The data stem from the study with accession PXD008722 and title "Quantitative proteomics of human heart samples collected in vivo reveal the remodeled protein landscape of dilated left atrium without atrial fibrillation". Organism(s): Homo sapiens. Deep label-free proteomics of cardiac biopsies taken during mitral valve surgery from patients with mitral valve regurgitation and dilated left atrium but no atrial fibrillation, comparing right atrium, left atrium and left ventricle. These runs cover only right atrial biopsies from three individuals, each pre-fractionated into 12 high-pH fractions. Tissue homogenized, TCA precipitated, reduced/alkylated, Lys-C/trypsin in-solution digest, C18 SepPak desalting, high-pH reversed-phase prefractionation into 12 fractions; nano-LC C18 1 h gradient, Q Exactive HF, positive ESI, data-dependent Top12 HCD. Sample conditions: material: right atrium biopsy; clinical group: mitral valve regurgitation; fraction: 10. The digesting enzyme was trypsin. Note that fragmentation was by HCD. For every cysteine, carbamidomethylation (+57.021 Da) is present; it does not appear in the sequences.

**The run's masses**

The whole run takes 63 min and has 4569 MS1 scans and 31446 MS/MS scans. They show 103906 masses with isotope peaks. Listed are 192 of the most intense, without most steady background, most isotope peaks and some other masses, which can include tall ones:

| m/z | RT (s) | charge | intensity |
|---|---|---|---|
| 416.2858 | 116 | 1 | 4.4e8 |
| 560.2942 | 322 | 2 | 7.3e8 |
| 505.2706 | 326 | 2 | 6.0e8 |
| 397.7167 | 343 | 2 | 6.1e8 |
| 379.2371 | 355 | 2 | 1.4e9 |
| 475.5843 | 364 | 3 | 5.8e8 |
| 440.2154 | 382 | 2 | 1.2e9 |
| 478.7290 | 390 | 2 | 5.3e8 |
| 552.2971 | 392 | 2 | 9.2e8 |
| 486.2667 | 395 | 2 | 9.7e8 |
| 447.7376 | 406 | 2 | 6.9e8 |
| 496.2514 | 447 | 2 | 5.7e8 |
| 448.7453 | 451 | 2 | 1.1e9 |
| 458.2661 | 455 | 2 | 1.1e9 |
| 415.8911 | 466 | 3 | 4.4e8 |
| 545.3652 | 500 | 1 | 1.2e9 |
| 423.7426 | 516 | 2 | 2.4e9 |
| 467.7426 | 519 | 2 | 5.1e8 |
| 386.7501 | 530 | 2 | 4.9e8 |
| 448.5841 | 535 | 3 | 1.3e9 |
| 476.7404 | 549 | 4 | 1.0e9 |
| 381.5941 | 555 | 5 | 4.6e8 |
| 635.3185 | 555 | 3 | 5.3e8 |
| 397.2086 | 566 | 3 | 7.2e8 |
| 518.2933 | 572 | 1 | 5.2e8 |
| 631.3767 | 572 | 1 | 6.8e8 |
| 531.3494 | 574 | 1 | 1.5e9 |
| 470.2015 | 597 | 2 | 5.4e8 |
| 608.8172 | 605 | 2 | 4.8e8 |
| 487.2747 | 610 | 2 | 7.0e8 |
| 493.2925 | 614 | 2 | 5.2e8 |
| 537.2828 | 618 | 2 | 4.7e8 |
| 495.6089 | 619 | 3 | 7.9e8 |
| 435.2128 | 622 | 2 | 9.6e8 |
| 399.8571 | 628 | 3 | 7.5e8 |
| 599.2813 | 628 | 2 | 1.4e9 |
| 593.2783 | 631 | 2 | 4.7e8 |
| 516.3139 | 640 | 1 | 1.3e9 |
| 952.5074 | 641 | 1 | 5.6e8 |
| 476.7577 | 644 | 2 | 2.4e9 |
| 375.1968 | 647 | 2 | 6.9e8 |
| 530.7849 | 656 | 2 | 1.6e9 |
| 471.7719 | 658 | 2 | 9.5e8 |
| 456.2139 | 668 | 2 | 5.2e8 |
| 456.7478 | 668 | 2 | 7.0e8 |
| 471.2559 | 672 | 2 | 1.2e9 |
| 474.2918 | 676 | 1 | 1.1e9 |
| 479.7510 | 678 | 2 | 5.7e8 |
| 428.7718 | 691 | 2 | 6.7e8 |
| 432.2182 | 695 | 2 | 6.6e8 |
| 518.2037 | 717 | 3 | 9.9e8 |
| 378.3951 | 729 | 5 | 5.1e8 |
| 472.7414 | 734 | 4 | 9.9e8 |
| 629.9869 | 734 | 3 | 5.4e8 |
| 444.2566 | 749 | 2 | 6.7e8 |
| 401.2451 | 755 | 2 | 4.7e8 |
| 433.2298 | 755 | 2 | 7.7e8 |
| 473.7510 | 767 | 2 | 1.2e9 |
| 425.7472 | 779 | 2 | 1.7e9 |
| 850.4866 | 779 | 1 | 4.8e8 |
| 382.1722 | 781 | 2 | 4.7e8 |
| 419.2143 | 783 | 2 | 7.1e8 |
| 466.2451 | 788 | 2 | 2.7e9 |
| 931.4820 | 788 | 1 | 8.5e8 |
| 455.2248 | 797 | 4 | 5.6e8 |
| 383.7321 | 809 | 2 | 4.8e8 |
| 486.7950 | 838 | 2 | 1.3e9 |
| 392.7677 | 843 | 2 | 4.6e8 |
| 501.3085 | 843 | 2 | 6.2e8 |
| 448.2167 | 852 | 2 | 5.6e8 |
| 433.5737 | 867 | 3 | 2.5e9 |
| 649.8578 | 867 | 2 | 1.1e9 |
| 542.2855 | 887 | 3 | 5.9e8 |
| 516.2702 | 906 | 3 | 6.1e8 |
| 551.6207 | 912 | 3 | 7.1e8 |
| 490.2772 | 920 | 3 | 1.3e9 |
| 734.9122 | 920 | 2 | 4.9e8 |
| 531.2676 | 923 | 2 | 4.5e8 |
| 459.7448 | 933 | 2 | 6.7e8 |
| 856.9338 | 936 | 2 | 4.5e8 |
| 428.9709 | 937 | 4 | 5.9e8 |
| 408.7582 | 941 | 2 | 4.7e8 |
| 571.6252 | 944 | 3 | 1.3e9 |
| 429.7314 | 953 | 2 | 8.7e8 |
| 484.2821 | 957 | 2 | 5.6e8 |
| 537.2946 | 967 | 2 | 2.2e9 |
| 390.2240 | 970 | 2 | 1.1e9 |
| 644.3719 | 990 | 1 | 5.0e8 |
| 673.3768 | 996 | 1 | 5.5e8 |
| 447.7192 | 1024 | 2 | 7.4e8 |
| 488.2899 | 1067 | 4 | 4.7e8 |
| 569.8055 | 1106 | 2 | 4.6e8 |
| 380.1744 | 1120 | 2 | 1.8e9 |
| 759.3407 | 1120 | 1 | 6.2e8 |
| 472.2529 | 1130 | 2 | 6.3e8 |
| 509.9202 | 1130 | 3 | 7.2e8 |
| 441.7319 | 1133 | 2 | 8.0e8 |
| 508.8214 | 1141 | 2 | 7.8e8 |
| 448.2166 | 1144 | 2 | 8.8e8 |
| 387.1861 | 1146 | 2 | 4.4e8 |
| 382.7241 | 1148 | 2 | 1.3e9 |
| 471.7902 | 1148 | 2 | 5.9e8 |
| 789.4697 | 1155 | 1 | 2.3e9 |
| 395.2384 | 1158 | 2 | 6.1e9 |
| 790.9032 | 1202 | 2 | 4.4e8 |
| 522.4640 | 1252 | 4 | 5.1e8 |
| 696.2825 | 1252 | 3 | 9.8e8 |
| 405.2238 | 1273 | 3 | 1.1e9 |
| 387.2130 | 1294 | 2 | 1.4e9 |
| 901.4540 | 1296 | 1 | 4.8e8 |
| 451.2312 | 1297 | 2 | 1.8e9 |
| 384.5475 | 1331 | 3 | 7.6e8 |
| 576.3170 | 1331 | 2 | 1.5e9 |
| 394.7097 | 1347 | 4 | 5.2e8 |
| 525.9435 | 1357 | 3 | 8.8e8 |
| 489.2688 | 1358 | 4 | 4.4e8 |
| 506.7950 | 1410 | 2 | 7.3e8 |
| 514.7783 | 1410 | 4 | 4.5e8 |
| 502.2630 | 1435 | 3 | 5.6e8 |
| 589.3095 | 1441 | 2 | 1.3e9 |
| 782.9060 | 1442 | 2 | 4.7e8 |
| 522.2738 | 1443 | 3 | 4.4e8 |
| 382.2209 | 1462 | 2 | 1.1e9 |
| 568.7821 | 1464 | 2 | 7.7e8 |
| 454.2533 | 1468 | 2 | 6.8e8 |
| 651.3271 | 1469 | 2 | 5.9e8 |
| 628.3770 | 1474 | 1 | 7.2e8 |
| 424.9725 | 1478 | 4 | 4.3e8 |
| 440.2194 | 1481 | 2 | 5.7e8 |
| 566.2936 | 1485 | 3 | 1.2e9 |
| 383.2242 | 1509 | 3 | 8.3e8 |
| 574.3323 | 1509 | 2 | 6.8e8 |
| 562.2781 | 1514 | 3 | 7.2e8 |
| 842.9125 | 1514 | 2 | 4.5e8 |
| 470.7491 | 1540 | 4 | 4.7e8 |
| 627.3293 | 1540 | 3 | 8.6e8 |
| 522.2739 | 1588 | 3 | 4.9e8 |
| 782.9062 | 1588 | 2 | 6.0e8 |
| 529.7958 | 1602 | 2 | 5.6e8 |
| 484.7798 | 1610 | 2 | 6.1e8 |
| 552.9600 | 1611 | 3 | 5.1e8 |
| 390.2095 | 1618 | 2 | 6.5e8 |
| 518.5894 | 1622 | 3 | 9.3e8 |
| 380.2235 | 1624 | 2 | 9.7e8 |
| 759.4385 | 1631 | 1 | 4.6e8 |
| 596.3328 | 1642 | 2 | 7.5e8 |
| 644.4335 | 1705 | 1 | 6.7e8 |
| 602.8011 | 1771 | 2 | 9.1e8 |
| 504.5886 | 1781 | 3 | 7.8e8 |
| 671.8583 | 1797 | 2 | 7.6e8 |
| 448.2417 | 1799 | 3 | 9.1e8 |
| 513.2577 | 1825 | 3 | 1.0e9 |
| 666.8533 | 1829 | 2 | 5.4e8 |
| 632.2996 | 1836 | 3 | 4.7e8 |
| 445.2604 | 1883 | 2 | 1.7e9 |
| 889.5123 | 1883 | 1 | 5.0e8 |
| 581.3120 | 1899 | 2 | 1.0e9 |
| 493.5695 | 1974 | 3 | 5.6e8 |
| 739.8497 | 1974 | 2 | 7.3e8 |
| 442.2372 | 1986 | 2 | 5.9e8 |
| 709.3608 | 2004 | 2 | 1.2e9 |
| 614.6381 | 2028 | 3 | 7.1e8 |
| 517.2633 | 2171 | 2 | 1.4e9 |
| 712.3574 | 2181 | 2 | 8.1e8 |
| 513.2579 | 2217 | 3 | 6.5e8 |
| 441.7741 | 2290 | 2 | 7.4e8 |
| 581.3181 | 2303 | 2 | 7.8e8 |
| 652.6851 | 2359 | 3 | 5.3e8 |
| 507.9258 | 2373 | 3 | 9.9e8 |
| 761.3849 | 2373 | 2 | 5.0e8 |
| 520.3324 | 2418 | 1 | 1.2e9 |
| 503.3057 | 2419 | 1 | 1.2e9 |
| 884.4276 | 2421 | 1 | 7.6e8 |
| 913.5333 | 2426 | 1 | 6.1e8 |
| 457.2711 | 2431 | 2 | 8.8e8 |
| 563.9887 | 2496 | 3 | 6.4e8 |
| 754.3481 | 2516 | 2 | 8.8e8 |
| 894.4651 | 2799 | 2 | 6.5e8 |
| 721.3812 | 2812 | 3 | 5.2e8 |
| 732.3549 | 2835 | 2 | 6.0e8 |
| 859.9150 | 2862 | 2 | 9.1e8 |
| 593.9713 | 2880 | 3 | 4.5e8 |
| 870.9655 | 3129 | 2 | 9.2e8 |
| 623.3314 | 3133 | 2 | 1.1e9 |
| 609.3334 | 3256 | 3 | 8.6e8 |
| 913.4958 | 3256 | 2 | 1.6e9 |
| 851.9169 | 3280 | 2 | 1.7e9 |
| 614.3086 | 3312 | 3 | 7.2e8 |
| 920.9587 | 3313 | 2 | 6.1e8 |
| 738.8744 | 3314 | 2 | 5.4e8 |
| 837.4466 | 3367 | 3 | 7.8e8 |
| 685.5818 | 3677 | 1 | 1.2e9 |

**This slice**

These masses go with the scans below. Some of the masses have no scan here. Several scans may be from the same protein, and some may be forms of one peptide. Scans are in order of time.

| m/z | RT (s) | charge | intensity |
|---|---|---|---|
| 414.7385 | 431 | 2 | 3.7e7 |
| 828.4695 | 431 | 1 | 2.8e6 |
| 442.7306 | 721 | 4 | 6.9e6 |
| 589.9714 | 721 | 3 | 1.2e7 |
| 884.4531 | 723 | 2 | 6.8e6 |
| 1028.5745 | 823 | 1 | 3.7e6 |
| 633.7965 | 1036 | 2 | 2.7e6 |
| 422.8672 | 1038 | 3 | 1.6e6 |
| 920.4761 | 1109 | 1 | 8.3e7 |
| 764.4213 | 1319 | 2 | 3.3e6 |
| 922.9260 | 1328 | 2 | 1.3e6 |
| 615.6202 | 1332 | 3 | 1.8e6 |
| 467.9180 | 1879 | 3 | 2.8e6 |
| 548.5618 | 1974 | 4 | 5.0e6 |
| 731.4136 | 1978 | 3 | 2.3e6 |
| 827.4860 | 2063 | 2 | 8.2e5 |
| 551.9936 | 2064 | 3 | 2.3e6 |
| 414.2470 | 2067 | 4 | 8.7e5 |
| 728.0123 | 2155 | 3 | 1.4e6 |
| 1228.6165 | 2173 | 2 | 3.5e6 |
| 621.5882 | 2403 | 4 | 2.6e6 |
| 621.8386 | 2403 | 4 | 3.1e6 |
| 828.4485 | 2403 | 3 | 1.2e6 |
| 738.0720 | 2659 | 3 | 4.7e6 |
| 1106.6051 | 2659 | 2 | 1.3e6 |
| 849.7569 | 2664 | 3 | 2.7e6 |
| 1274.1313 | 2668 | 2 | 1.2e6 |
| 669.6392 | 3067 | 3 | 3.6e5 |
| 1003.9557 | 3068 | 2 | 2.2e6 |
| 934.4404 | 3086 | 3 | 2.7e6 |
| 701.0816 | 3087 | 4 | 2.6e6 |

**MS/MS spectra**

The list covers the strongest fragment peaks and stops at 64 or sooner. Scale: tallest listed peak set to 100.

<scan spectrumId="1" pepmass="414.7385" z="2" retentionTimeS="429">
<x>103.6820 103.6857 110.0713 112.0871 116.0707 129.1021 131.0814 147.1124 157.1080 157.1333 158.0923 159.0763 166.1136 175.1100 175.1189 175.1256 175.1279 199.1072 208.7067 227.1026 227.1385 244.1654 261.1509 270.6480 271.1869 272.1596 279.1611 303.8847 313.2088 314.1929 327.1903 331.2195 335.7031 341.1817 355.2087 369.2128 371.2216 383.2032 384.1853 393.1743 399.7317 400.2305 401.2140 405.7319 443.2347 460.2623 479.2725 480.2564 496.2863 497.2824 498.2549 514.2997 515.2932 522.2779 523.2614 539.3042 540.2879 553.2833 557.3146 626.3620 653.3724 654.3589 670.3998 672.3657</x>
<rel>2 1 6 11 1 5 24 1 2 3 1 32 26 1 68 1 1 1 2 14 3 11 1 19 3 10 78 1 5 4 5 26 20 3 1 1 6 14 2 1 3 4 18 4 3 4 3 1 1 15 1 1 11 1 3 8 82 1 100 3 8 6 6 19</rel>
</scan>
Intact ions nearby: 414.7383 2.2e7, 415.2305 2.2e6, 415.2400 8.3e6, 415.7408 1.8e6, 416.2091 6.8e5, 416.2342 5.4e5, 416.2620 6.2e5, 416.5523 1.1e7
Peak labels: 175.1189 -> y1, 331.2195 -> y2, 460.2623 -> y3, 557.3146 -> y4, 279.1611 -> y4 2+, 670.3998 -> y5, 335.7031 -> y5 2+, 371.2216 -> y6 2+, 159.0763 -> b2, 272.1596 -> b3, 369.2128 -> b4, 498.2549 -> b5, 654.3589 -> b6, 157.1080 -> y1-H2O, 158.0923 -> y1-NH3, 313.2088 -> y2-H2O, 314.1929 -> y2-NH3, 443.2347 -> y3-NH3, 539.3042 -> y4-H2O, 540.2879 -> y4-NH3, 270.6480 -> y4-NH3 2+, 653.3724 -> y5-NH3, 327.1903 -> y5-NH3 2+, 131.0814 -> a2, 244.1654 -> a3, 626.3620 -> a6, 405.7319 -> precursor-H2O 2+, 199.1072 -> int(PE-CO), 227.1026 -> int(PE), 383.2032 -> int(PER), 496.2863 -> int(IPER), 112.0871 -> imm(R-NH3)
Peptide call: SAIPERR
Assignment confidence: very strong
From: Titin (TTN, Q8WZ42)

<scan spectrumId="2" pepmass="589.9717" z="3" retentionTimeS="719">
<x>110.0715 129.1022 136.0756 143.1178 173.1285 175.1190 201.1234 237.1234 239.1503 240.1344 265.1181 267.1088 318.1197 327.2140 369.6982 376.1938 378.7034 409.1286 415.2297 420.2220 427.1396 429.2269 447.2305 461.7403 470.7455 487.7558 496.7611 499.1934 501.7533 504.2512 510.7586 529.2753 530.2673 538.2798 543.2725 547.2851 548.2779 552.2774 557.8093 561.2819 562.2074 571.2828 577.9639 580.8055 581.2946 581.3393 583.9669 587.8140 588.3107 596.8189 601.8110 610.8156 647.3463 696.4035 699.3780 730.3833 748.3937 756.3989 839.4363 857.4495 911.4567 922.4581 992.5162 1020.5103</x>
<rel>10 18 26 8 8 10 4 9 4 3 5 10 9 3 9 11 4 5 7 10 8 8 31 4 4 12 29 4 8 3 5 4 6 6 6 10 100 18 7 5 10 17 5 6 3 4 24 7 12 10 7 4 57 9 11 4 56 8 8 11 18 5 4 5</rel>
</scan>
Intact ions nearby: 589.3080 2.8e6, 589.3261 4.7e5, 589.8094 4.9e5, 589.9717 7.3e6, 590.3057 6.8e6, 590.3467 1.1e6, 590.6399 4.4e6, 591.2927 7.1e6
Peak labels: 175.1190 -> y1, 376.1938 -> y3, 447.2305 -> y4, 548.2779 -> y5, 647.3463 -> y6, 748.3937 -> y7, 911.4567 -> y8, 327.2140 -> b3, 571.2828 -> b5, 699.3780 -> b6, 756.3989 -> b7, 378.7034 -> b7 2+, 857.4495 -> b8, 429.2269 -> b8 2+, 1020.5103 -> b9, 510.7586 -> b9 2+, 561.2819 -> b10 2+, 610.8156 -> b11 2+, 530.2673 -> y5-H2O, 730.3833 -> y7-H2O, 369.6982 -> b7-H2O 2+, 839.4363 -> b8-H2O, 420.2220 -> b8-H2O 2+, 501.7533 -> b9-H2O 2+, 552.2774 -> b10-H2O 2+, 601.8110 -> b11-H2O 2+, 143.1178 -> a2, 992.5162 -> a9, 583.9669 -> precursor-H2O 3+, 173.1285 -> int(TV-CO), 201.1234 -> int(TV), 237.1234 -> int(TY-CO), 265.1181 -> int(TY), 529.2753 -> int(REDK), 136.0756 -> imm(Y)
Peptide call: AVREDKGTYTVTASNR
Assignment confidence: very strong
From: Titin (TTN, Q8WZ42)

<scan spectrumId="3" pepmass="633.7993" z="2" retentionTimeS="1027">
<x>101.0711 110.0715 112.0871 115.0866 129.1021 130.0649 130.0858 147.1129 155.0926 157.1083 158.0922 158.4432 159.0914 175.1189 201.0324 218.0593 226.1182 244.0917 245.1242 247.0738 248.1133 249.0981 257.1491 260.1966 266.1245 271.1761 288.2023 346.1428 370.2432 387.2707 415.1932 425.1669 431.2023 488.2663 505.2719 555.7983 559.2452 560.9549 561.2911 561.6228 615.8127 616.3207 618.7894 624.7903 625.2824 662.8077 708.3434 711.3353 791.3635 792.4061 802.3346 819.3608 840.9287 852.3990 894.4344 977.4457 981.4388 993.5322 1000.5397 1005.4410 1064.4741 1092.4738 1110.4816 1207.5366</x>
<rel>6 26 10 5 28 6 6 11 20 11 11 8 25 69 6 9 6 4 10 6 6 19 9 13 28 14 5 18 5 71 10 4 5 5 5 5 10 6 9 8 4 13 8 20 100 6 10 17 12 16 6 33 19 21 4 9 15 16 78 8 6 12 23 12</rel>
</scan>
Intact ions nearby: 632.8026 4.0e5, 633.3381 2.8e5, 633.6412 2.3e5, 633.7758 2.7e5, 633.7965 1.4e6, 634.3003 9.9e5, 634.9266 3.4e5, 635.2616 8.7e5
Peak labels: 175.1189 -> y1, 708.3434 -> y5, 852.3990 -> y7, 981.4388 -> y8, 1110.4816 -> y9, 415.1932 -> b3, 559.2452 -> b5, 819.3608 -> b7, 1005.4410 -> b8, 1092.4738 -> b9, 157.1083 -> y1-H2O, 158.0922 -> y1-NH3, 245.1242 -> y2-NH3, 431.2023 -> y3-NH3, 802.3346 -> b7-NH3, 791.3635 -> a7, 977.4457 -> a8, 1064.4741 -> a9, 624.7903 -> precursor-H2O 2+, 625.2824 -> precursor-NH3 2+, 112.0871 -> imm(R-NH3), 159.0914 -> imm(W)
Peptide call: REEGSPYWSR
Assignment confidence: very strong
From: Titin (TTN, Q8WZ42)

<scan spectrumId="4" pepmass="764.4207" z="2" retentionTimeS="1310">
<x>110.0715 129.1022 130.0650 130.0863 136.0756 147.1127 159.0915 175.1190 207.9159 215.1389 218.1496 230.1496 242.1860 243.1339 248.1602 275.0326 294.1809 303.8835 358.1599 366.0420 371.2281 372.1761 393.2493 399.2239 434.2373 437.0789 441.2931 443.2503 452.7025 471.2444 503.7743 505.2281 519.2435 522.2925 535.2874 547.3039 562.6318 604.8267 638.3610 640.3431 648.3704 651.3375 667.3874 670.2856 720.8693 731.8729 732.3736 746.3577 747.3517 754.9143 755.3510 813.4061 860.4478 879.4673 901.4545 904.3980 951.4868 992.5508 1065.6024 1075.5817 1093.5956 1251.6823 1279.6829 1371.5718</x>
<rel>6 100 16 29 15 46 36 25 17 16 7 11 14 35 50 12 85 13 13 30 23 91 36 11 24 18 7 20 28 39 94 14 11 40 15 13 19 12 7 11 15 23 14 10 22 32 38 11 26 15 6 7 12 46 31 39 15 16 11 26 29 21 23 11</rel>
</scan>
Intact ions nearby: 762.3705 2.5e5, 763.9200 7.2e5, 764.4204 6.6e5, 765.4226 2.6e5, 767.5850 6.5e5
Peak labels: 147.1127 -> y1, 248.1602 -> y2, 434.2373 -> y3, 535.2874 -> y4, 648.3704 -> y5, 860.4478 -> y7, 441.2931 -> b4, 667.3874 -> b6, 879.4673 -> b8, 992.5508 -> b9, 1093.5956 -> b10, 547.3039 -> b10 2+, 1279.6829 -> b11, 640.3431 -> b11 2+, 129.1022 -> y1-H2O, 130.0863 -> y1-NH3, 230.1496 -> y2-H2O, 1075.5817 -> b10-H2O, 1065.6024 -> a10, 1251.6823 -> a11, 754.9143 -> precursor-H2O 2+, 159.0915 -> imm(W)
Peptide call: VKGRPEPDITWTK selected as M+1
Assignment confidence: very strong
From: Titin (TTN, Q8WZ42)

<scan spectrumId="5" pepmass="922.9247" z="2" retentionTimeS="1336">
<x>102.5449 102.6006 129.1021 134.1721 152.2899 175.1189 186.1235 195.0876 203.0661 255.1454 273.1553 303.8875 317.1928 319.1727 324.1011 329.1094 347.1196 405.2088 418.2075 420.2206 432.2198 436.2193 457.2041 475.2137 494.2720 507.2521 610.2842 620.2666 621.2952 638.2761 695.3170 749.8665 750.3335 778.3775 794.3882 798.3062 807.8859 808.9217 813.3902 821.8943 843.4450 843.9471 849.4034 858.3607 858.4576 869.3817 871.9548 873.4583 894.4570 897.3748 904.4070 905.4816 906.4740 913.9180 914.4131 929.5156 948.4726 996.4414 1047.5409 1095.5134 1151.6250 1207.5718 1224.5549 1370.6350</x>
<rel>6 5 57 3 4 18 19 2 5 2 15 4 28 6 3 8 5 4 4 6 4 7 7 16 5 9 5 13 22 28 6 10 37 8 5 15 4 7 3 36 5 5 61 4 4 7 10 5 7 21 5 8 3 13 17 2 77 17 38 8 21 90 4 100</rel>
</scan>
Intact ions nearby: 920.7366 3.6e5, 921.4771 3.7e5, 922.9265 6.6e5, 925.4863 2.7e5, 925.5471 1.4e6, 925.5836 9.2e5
Peak labels: 175.1189 -> y1, 319.1727 -> y3, 420.2206 -> y4, 507.2521 -> y5, 621.2952 -> y6, 750.3335 -> y7, 849.4034 -> y8, 948.4726 -> y9, 1047.5409 -> y10, 1207.5718 -> y11, 1370.6350 -> y12, 749.8665 -> y13 2+, 778.3775 -> y14 2+, 821.8943 -> y15 2+, 203.0661 -> b2, 347.1196 -> b4, 475.2137 -> b5, 638.2761 -> b6, 798.3062 -> b7, 897.3748 -> b8, 996.4414 -> b9, 1095.5134 -> b10, 1224.5549 -> b11, 329.1094 -> b4-H2O, 457.2041 -> b5-H2O, 620.2666 -> b6-H2O, 610.2842 -> a6, 869.3817 -> a8, 913.9180 -> precursor-H2O 2+, 914.4131 -> precursor-NH3 2+, 186.1235 -> int(GK), 255.1454 -> int(SGK-H2O), 273.1553 -> int(SGK), 324.1011 -> int(YC), 436.2193 -> int(SGKY)
Peptide call: SDSGKYCVVVENSTGSR
Assignment confidence: very strong
From: Titin (TTN, Q8WZ42)

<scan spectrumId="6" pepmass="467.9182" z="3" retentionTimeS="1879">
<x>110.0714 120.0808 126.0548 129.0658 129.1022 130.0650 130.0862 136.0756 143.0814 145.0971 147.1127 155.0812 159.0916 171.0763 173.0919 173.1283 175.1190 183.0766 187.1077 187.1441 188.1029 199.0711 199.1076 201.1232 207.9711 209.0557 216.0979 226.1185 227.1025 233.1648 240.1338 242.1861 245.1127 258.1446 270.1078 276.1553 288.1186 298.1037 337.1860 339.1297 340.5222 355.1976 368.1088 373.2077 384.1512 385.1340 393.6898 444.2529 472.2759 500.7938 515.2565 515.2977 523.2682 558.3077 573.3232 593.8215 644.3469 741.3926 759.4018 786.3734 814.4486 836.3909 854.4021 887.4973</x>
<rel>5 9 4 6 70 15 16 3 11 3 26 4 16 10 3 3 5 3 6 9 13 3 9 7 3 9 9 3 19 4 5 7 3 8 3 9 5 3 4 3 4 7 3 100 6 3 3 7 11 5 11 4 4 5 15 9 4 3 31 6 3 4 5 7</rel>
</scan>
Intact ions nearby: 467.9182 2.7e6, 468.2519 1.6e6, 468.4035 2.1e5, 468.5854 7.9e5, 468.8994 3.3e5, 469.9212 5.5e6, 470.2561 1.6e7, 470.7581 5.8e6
Peak labels: 147.1127 -> y1, 276.1553 -> y2, 373.2077 -> y3, 187.1077 -> y3 2+, 472.2759 -> y4, 573.3232 -> y5, 759.4018 -> y6, 887.4973 -> y7, 444.2529 -> y7 2+, 500.7938 -> y8 2+, 558.3077 -> y9 2+, 593.8215 -> y10 2+, 644.3469 -> y11 2+, 216.0979 -> b2, 129.1022 -> y1-H2O, 130.0862 -> y1-NH3, 258.1446 -> y2-H2O, 355.1976 -> y3-H2O, 741.3926 -> y6-H2O, 199.0711 -> b2-NH3, 270.1078 -> b3-NH3, 384.1512 -> b4-H2O, 385.1340 -> b4-NH3, 188.1029 -> a2, 145.0971 -> int(TA-CO), 155.0812 -> int(TA-H2O), 173.0919 -> int(TA), 173.1283 -> int(TV-CO), 199.1076 -> int(PE-CO), 201.1232 -> int(TV), 227.1025 -> int(PE), 242.1861 -> int(LK), 288.1186 -> int(TAD), 515.2977 -> int(KWTV), 159.0916 -> imm(W)
Peptide call: NTADLKWTVPEK
Assignment confidence: very strong
From: Titin (TTN, Q8WZ42)

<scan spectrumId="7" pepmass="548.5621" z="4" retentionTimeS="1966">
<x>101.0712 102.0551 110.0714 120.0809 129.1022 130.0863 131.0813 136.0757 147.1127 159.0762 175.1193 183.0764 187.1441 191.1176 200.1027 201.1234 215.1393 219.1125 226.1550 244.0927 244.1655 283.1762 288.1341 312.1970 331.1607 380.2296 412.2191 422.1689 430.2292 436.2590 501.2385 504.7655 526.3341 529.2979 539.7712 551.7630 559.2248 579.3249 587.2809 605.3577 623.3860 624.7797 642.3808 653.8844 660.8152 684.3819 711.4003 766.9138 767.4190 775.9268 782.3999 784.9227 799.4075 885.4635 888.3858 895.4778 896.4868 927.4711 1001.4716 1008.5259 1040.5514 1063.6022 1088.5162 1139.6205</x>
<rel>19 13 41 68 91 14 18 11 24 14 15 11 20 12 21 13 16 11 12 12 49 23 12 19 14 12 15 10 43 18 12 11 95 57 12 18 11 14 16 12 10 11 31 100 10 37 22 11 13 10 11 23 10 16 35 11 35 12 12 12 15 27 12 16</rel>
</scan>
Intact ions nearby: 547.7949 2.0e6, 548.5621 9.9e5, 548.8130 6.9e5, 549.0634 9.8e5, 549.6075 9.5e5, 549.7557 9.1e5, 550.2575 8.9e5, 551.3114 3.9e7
Peak labels: 147.1127 -> y1, 244.1655 -> y2, 526.3341 -> y5, 623.3860 -> y6, 312.1970 -> y6 2+, 605.3577 -> y11 2+, 653.8844 -> y12 2+, 436.2590 -> y12 3+, 711.4003 -> y13 2+, 331.1607 -> b3, 430.2292 -> b4, 529.2979 -> b5, 642.3808 -> b6, 885.4635 -> b8, 784.9227 -> b14 2+, 129.1022 -> y1-H2O, 130.0863 -> y1-NH3, 226.1550 -> y2-H2O, 766.9138 -> y14-NH3 2+, 412.2191 -> b4-H2O, 244.0927 -> int(QD), 283.1762 -> int(PGK), 380.2296 -> int(PPGK), 684.3819 -> int(PYRLPG), 101.0712 -> imm(Q), 136.0757 -> imm(Y), 767.4190 -> y14-NH3 2+ isotope
Peptide call: SDKVVIQDPYRLPGPPGKPK
Assignment confidence: very strong
From: Titin (TTN, Q8WZ42)

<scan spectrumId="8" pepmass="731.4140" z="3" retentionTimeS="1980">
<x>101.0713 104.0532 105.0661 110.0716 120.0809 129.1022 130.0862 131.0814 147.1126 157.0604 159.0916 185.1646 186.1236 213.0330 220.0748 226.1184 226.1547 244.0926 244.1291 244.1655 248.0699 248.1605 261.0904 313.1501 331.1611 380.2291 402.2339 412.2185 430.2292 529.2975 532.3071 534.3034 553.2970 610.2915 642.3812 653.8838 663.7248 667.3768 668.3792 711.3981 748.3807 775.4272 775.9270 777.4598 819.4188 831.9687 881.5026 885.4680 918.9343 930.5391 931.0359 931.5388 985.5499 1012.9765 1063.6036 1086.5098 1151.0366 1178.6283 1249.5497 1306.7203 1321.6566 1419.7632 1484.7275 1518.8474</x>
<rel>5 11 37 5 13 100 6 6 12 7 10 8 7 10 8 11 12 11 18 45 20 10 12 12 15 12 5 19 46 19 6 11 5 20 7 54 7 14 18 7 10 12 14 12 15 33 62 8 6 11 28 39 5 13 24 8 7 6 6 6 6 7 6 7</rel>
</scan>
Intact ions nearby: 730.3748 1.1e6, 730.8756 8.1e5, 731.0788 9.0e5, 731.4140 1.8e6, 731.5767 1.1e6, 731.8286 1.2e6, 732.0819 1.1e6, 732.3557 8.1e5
Peak labels: 147.1126 -> y1, 244.1655 -> y2, 777.4598 -> y8, 653.8838 -> y12 2+, 711.3981 -> y13 2+, 775.4272 -> y14 2+, 831.9687 -> y15 2+, 881.5026 -> y16 2+, 931.0359 -> y17 2+, 663.7248 -> y18 3+, 331.1611 -> b3, 430.2292 -> b4, 529.2975 -> b5, 642.3812 -> b6, 885.4680 -> b8, 129.1022 -> y1-H2O, 130.0862 -> y1-NH3, 226.1547 -> y2-H2O, 313.1501 -> b3-H2O, 412.2185 -> b4-H2O, 402.2339 -> a4, 186.1236 -> int(GK), 244.0926 -> int(QD), 244.1291 -> int(DK), 380.2291 -> int(PPGK), 534.3034 -> int(PGPPGK), 101.0713 -> imm(Q), 775.9270 -> y14 2+ isotope, 931.5388 -> y17 2+ isotope
Peptide call: SDKVVIQDPYRLPGPPGKPK selected as M+1
Assignment confidence: strong
From: Titin (TTN, Q8WZ42)

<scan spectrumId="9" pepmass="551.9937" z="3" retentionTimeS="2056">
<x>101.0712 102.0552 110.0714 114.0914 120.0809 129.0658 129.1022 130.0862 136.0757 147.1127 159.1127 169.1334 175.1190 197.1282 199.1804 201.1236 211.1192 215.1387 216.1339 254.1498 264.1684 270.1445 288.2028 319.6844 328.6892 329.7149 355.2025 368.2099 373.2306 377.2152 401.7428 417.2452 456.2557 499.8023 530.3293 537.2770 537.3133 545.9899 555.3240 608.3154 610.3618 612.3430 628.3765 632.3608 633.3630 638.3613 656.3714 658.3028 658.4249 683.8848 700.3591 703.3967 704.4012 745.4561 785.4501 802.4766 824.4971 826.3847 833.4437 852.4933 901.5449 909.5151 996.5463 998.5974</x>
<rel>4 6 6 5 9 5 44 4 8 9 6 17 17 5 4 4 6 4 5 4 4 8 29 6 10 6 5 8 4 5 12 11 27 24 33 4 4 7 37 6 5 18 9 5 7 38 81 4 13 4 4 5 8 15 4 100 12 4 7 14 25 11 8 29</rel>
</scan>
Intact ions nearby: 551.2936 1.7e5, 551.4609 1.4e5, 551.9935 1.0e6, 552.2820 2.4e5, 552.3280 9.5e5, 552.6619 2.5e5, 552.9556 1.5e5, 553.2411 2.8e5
Peak labels: 175.1190 -> y1, 288.2028 -> y2, 417.2452 -> y3, 530.3293 -> y4, 658.4249 -> y5, 329.7149 -> y5 2+, 745.4561 -> y6, 373.2306 -> y6 2+, 802.4766 -> y7, 401.7428 -> y7 2+, 901.5449 -> y8, 998.5974 -> y9, 499.8023 -> y9 2+, 456.2557 -> b4, 555.3240 -> b5, 656.3714 -> b6, 328.6892 -> b6 2+, 377.2152 -> b7 2+, 852.4933 -> b8, 909.5151 -> b9, 996.5463 -> b10, 683.8848 -> b13 2+, 785.4501 -> y7-NH3, 211.1192 -> b2-NH3, 537.3133 -> b5-H2O, 638.3613 -> b6-H2O, 319.6844 -> b6-H2O 2+, 368.2099 -> b7-H2O 2+, 610.3618 -> b12-H2O 2+, 628.3765 -> a6, 824.4971 -> a8, 545.9899 -> precursor-H2O 3+, 169.1334 -> int(PV-CO), 197.1282 -> int(PV), 201.1236 -> int(VT), 216.1339 -> int(SK), 254.1498 -> int(PVG), 102.0552 -> imm(E)
Peptide call: ARIDVTPVGSKLEIR
Assignment confidence: very strong
From: Titin (TTN, Q8WZ42)

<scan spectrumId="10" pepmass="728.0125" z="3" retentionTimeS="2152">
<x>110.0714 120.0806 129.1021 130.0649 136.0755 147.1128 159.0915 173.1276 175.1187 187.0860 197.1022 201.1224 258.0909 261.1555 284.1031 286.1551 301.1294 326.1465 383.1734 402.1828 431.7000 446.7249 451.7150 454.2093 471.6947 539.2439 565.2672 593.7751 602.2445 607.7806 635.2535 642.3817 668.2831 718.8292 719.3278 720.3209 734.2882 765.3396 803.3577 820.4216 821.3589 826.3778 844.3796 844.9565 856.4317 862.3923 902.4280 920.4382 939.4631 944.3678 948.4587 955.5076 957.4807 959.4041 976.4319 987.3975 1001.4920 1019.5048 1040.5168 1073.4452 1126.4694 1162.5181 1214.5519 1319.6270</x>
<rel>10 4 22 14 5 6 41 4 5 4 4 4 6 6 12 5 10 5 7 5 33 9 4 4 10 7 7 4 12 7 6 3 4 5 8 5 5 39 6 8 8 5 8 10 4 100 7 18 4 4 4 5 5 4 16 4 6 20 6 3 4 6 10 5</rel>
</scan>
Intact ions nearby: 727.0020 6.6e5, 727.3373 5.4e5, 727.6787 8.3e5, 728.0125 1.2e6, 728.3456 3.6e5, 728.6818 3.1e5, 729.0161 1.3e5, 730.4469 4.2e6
Peak labels: 147.1128 -> y1, 261.1555 -> y3, 539.2439 -> y5, 668.2831 -> y6, 765.3396 -> y7, 383.1734 -> y7 2+, 862.3923 -> y8, 431.7000 -> y8 2+, 976.4319 -> y9, 1162.5181 -> y10, 720.3209 -> b6, 920.4382 -> b8, 1019.5048 -> b9, 1319.6270 -> b11, 129.1021 -> y1-H2O, 844.3796 -> y8-H2O, 959.4041 -> y9-NH3, 803.3577 -> b7-H2O, 402.1828 -> b7-H2O 2+, 902.4280 -> b8-H2O, 451.7150 -> b8-H2O 2+, 955.5076 -> b9-CH4SO, 1001.4920 -> b9-H2O, 173.1276 -> int(TV-CO), 201.1224 -> int(TV), 286.1551 -> int(VW), 301.1294 -> int(WN), 602.2445 -> int(PPEYD), 136.0755 -> imm(Y), 159.0915 -> imm(W)
Peptide call: VSKEEM(+15.99)TVVWNPPEYDGGK selected as M+1
Assignment confidence: very strong
From: Titin (TTN, Q8WZ42)

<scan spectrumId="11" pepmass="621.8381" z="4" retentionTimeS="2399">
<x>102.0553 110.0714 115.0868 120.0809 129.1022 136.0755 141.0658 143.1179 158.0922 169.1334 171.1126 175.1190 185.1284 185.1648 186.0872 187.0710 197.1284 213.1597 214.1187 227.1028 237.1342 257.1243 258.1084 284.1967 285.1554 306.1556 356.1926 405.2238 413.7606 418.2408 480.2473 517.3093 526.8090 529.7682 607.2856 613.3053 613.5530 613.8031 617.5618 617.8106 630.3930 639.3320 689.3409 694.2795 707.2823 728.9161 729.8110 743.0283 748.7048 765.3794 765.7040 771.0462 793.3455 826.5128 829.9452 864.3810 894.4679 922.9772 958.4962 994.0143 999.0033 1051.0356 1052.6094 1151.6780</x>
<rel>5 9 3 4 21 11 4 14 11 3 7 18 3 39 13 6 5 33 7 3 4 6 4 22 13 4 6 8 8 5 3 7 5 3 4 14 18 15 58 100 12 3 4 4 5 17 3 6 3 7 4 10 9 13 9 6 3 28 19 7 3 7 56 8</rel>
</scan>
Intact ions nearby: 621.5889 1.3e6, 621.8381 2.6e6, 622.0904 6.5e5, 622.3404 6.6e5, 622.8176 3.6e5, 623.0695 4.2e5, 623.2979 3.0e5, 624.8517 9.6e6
Peak labels: 175.1190 -> y1, 418.2408 -> y3, 517.3093 -> y4, 630.3930 -> y5, 826.5128 -> y7, 413.7606 -> y7 2+, 1052.6094 -> y9, 526.8090 -> y9 2+, 1151.6780 -> y10, 728.9161 -> y13 2+, 829.9452 -> y15 2+, 894.4679 -> y16 2+, 922.9772 -> y17 2+, 958.4962 -> y18 2+, 639.3320 -> y18 3+, 994.0143 -> y19 2+, 1051.0356 -> y20 2+, 213.1597 -> b2, 284.1967 -> b3, 158.0922 -> y1-NH3, 185.1648 -> a2, 143.1179 -> int(AV-CO), 169.1334 -> int(VP-CO), 171.1126 -> int(AV), 185.1284 -> int(LA), 186.0872 -> int(NA), 187.0710 -> int(GE), 197.1284 -> int(VP), 214.1187 -> int(VN), 227.1028 -> int(PE), 237.1342 -> int(HV), 257.1243 -> int(NAA), 258.1084 -> int(AGE), 285.1554 -> int(AVN), 306.1556 -> int(PAH), 356.1926 -> int(AVNA), 405.2238 -> int(PAHV), 102.0553 -> imm(E), 110.0714 -> imm(H)
Peptide call: VLAVNAAGESDPAHVPEPVLVKDR selected as M+1
Assignment confidence: very strong
From: Titin (TTN, Q8WZ42)

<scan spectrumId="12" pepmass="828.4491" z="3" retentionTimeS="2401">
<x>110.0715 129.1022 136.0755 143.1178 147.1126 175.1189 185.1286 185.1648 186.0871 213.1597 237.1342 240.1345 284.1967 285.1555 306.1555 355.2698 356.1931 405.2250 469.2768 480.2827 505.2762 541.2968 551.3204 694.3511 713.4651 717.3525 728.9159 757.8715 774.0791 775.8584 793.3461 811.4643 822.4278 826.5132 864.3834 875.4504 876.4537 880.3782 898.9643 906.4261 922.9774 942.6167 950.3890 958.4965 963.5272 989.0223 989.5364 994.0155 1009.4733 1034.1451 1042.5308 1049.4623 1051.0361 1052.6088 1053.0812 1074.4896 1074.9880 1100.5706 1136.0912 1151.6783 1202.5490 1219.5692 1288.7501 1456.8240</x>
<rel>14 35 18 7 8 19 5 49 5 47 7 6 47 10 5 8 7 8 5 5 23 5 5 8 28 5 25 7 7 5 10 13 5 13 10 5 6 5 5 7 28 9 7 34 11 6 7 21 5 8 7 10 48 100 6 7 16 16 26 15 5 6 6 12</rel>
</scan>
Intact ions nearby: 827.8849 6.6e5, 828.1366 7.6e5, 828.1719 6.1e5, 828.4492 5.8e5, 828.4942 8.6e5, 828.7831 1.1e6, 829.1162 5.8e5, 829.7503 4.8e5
Peak labels: 175.1189 -> y1, 826.5132 -> y7, 1052.6088 -> y9, 1151.6783 -> y10, 1456.8240 -> y13, 728.9159 -> y13 2+, 922.9774 -> y17 2+, 958.4965 -> y18 2+, 994.0155 -> y19 2+, 1051.0361 -> y20 2+, 1100.5706 -> y21 2+, 1136.0912 -> y22 2+, 213.1597 -> b2, 284.1967 -> b3, 469.2768 -> y8-H2O 2+, 1042.5308 -> y20-NH3 2+, 480.2827 -> b5-NH3, 551.3204 -> b6-NH3, 185.1648 -> a2, 185.1286 -> int(LA), 186.0871 -> int(NA), 237.1342 -> int(HV), 285.1555 -> int(AVN), 306.1555 -> int(PAH), 356.1931 -> int(AVNA), 405.2250 -> int(PAHV), 110.0715 -> imm(H)
Peptide call: VLAVNAAGESDPAHVPEPVLVKDR
Assignment confidence: very strong
From: Titin (TTN, Q8WZ42)

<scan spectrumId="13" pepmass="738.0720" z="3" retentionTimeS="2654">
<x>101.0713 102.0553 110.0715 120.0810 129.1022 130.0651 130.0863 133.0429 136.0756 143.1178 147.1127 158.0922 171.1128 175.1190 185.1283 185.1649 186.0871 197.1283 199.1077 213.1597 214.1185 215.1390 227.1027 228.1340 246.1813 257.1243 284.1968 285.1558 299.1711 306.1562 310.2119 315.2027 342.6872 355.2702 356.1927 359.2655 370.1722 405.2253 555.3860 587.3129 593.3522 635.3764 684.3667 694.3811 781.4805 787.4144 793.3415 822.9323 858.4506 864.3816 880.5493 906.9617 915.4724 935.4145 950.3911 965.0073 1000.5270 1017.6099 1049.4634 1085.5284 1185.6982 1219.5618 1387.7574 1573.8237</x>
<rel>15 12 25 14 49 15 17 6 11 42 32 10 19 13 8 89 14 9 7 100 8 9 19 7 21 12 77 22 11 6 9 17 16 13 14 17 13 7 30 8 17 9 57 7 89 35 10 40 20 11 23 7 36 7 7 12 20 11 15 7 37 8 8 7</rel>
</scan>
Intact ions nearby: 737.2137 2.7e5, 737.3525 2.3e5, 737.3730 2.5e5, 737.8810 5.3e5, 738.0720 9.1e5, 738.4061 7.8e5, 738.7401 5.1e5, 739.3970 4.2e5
Against scan 12, this peptide measures about 271.13 Da lighter. Recurring here: scan 12's b2 and b3. Shifted by that mass, divided by the ion's charge: scan 12's y7 to 555.3860 (y5 here), y9 to 781.4805 (y7 here), y10 to 880.5493 (y8 here), y13 to 1185.6982 (y11 here), y13 2+ to 593.3522 (y11 2+ here).
Peak labels: 147.1127 -> y1, 246.1813 -> y2, 359.2655 -> y3, 555.3860 -> y5, 781.4805 -> y7, 880.5493 -> y8, 1017.6099 -> y9, 1185.6982 -> y11, 593.3522 -> y11 2+, 1387.7574 -> y13, 694.3811 -> y13 2+, 1573.8237 -> y15, 787.4144 -> y15 2+, 822.9323 -> y16 2+, 858.4506 -> y17 2+, 915.4724 -> y18 2+, 965.0073 -> y19 2+, 1000.5270 -> y20 2+, 213.1597 -> b2, 284.1968 -> b3, 129.1022 -> y1-H2O, 130.0863 -> y1-NH3, 906.9617 -> y18-NH3 2+, 185.1649 -> a2, 143.1178 -> int(AV-CO), 158.0922 -> int(NA-CO), 171.1128 -> int(AV), 185.1283 -> int(LA), 186.0871 -> int(NA), 197.1283 -> int(VP), 199.1077 -> int(PE-CO), 214.1185 -> int(VN), 227.1027 -> int(PE), 257.1243 -> int(NAA), 285.1558 -> int(AVN), 306.1562 -> int(PAH), 310.2119 -> int(PVL), 356.1927 -> int(AVNA), 405.2253 -> int(PAHV), 635.3764 -> int(PEPVLV), 102.0553 -> imm(E), 110.0715 -> imm(H)
Peptide call: VLAVNAAGESDPAHVPEPVLVK
Assignment confidence: very strong
From: Titin (TTN, Q8WZ42)

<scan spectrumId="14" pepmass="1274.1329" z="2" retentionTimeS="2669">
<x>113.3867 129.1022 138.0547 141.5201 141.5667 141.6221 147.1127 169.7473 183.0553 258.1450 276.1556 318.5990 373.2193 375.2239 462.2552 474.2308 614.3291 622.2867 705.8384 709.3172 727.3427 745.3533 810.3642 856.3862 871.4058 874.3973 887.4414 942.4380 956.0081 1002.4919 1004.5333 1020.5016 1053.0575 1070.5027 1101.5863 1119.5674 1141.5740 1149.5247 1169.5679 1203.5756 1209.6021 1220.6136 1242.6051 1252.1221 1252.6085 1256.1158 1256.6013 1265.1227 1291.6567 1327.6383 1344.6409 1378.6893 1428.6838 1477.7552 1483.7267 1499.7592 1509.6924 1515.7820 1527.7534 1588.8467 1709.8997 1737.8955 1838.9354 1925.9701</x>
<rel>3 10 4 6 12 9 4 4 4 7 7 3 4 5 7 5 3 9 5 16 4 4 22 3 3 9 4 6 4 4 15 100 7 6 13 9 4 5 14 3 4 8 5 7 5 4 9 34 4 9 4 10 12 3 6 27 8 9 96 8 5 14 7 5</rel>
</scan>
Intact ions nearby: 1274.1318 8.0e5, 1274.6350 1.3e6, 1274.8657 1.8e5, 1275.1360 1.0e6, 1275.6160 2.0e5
Peak labels: 147.1127 -> y1, 276.1556 -> y2, 375.2239 -> y3, 462.2552 -> y4, 622.2867 -> y5, 709.3172 -> y6, 810.3642 -> y7, 1020.5016 -> y9, 1119.5674 -> y10, 1220.6136 -> y11, 1291.6567 -> y12, 1378.6893 -> y13, 1477.7552 -> y14, 1209.6021 -> y22 2+, 474.2308 -> b4, 871.4058 -> b7, 942.4380 -> b8, 1070.5027 -> b9, 1169.5679 -> b10, 1256.6013 -> b11, 1327.6383 -> b12, 1428.6838 -> b13, 1527.7534 -> b14, 1737.8955 -> b16, 1838.9354 -> b17, 1925.9701 -> b18, 129.1022 -> y1-H2O, 258.1450 -> y2-H2O, 1002.4919 -> y9-H2O, 705.8384 -> b13-H2O 2+, 1141.5740 -> a10, 1499.7592 -> a14, 1709.8997 -> a16, 1265.1227 -> precursor-H2O 2+
Peptide call: ETSRPNWAQVSATVPITSCSVEK
Assignment confidence: very strong
From: Titin (TTN, Q8WZ42)

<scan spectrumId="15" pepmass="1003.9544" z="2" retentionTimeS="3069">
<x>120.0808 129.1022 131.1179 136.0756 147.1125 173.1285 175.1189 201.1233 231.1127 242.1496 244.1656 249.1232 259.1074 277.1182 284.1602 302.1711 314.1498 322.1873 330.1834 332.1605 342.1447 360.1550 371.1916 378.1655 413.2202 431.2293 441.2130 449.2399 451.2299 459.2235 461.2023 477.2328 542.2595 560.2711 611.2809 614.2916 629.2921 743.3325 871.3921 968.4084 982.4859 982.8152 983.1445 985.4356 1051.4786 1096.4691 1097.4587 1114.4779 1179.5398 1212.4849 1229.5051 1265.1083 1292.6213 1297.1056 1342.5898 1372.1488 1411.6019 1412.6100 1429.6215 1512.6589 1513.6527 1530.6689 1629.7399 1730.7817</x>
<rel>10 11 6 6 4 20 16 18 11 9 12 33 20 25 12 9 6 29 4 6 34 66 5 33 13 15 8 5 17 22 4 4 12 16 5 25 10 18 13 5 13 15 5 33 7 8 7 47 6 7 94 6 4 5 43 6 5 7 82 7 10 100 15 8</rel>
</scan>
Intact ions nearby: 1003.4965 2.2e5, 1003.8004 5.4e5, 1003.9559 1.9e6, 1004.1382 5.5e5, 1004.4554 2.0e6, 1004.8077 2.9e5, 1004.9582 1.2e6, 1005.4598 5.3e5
Peak labels: 175.1189 -> y1, 322.1873 -> y2, 451.2299 -> y3, 614.2916 -> y4, 743.3325 -> y5, 871.3921 -> y6, 985.4356 -> y7, 1114.4779 -> y8, 1229.5051 -> y9, 1342.5898 -> y10, 1429.6215 -> y11, 1530.6689 -> y12, 1629.7399 -> y13, 1730.7817 -> y14, 277.1182 -> b2, 378.1655 -> b3, 477.2328 -> b4, 968.4084 -> y7-NH3, 1096.4691 -> y8-H2O, 1097.4587 -> y8-NH3, 1212.4849 -> y9-NH3, 1411.6019 -> y11-H2O, 1512.6589 -> y12-H2O, 1513.6527 -> y12-NH3, 259.1074 -> b2-H2O, 360.1550 -> b3-H2O, 459.2235 -> b4-H2O, 560.2711 -> b5-H2O, 249.1232 -> a2, 449.2399 -> a4, 173.1285 -> int(TV-CO), 201.1233 -> int(TV), 284.1602 -> int(TVT-H2O), 302.1711 -> int(TVT), 120.0808 -> imm(F), 136.0756 -> imm(Y), 1412.6100 -> y11-H2O isotope
Peptide call: EFTVTSLDENQEYEFR
Assignment confidence: very strong
From: Titin (TTN, Q8WZ42)

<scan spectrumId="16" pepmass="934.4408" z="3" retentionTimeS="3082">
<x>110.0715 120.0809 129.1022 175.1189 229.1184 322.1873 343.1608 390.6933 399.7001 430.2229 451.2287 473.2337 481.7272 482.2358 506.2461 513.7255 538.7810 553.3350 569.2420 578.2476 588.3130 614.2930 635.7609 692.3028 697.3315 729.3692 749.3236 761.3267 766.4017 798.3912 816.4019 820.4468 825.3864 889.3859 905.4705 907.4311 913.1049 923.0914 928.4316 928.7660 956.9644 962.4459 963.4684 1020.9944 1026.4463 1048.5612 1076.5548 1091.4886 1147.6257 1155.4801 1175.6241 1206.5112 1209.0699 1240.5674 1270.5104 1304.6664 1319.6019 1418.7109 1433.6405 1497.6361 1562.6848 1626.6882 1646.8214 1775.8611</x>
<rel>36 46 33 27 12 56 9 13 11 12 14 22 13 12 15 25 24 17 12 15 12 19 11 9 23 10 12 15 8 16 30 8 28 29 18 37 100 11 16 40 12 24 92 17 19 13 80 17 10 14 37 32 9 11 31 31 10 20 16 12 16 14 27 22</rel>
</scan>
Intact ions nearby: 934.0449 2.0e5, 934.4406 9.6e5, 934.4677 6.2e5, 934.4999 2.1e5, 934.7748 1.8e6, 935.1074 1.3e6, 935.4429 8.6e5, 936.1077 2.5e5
Peak labels: 175.1189 -> y1, 322.1873 -> y2, 451.2287 -> y3, 614.2930 -> y4, 761.3267 -> y5, 889.3859 -> y6, 1026.4463 -> y7, 513.7255 -> y7 2+, 1155.4801 -> y8, 578.2476 -> y8 2+, 1270.5104 -> y9, 635.7609 -> y9 2+, 692.3028 -> y10 2+, 1497.6361 -> y11, 749.3236 -> y11 2+, 1626.6882 -> y12, 430.2229 -> b3, 729.3692 -> b6, 816.4019 -> b7, 963.4684 -> b8, 482.2358 -> b8 2+, 1076.5548 -> b9, 538.7810 -> b9 2+, 1175.6241 -> b10, 588.3130 -> b10 2+, 1304.6664 -> b11, 1418.7109 -> b12, 766.4017 -> b13 2+, 1646.8214 -> b14, 1775.8611 -> b15, 956.9644 -> b16 2+, 1020.9944 -> b17 2+, 1240.5674 -> b20 2+, 697.3315 -> y5-CH4SO, 825.3864 -> y6-CH4SO, 962.4459 -> y7-CH4SO, 481.7272 -> y7-CH4SO 2+, 1091.4886 -> y8-CH4SO, 569.2420 -> y8-H2O 2+, 1206.5112 -> y9-CH4SO, 1319.6019 -> y10-CH4SO, 1433.6405 -> y11-CH4SO, 1562.6848 -> y12-CH4SO, 798.3912 -> b7-H2O, 399.7001 -> b7-H2O 2+, 473.2337 -> b8-H2O 2+, 1048.5612 -> a9, 1147.6257 -> a10, 913.1049 -> precursor-CH4SO 3+, 928.4316 -> precursor-H2O 3+, 928.7660 -> precursor-NH3 3+, 229.1184 -> int(VE), 343.1608 -> int(VEN), 110.0715 -> imm(H), 120.0809 -> imm(F)
Peptide call: RLCPTTSFLVENLDEHQM(+15.99)YEFR
Assignment confidence: very strong
From: Titin (TTN, Q8WZ42)

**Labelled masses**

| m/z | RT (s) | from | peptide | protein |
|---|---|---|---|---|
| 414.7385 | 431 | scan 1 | SAIPERR | TTN |
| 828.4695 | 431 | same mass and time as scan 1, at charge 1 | SAIPERR | TTN |
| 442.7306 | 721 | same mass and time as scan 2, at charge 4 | AVREDKGTYTVTASNR | TTN |
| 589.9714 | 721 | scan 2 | AVREDKGTYTVTASNR | TTN |
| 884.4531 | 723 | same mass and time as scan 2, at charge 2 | AVREDKGTYTVTASNR | TTN |
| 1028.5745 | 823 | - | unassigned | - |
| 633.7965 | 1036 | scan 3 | REEGSPYWSR | TTN |
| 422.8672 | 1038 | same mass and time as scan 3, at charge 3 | REEGSPYWSR | TTN |
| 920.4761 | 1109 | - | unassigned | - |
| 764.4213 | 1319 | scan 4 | VKGRPEPDITWTK selected as M+1 | TTN |
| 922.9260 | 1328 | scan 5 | SDSGKYCVVVENSTGSR | TTN |
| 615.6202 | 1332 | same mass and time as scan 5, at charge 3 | SDSGKYCVVVENSTGSR | TTN |
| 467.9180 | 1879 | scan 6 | NTADLKWTVPEK | TTN |
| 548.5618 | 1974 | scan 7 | SDKVVIQDPYRLPGPPGKPK | TTN |
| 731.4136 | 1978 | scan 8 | SDKVVIQDPYRLPGPPGKPK selected as M+1 | TTN |
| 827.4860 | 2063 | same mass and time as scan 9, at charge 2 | ARIDVTPVGSKLEIR | TTN |
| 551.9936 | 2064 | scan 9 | ARIDVTPVGSKLEIR | TTN |
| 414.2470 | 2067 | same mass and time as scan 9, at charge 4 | ARIDVTPVGSKLEIR | TTN |
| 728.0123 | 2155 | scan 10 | VSKEEM(+15.99)TVVWNPPEYDGGK selected as M+1 | TTN |
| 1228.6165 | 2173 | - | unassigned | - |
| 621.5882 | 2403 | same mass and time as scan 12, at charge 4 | VLAVNAAGESDPAHVPEPVLVKDR | TTN |
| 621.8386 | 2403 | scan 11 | VLAVNAAGESDPAHVPEPVLVKDR selected as M+1 | TTN |
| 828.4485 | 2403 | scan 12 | VLAVNAAGESDPAHVPEPVLVKDR | TTN |
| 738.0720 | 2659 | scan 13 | VLAVNAAGESDPAHVPEPVLVK | TTN |
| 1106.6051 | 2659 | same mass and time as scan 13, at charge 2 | VLAVNAAGESDPAHVPEPVLVK | TTN |
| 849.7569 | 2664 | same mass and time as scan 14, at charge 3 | ETSRPNWAQVSATVPITSCSVEK | TTN |
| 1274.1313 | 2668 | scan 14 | ETSRPNWAQVSATVPITSCSVEK | TTN |
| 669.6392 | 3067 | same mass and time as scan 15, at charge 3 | EFTVTSLDENQEYEFR | TTN |
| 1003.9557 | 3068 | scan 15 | EFTVTSLDENQEYEFR | TTN |
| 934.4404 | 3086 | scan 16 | RLCPTTSFLVENLDEHQM(+15.99)YEFR | TTN |
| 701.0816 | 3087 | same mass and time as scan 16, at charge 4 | RLCPTTSFLVENLDEHQM(+15.99)YEFR | TTN |

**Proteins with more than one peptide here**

- Scans 1, 2, 3, 4, 5, 6, 7, 8, 9, 10, 11, 12, 13, 14, 15 and 16: 14 peptides of Titin (TTN, Q8WZ42). These scans cover residues 15025-15036, 16274-16295, 16394-16409, 16514-16533, 16565-16574, 17811-17827, 18116-18139, 18190-18204, 18859-18871, 19334-19352, 19375-19381, 19488-19503 and 20356-20378 of its 34350 residues.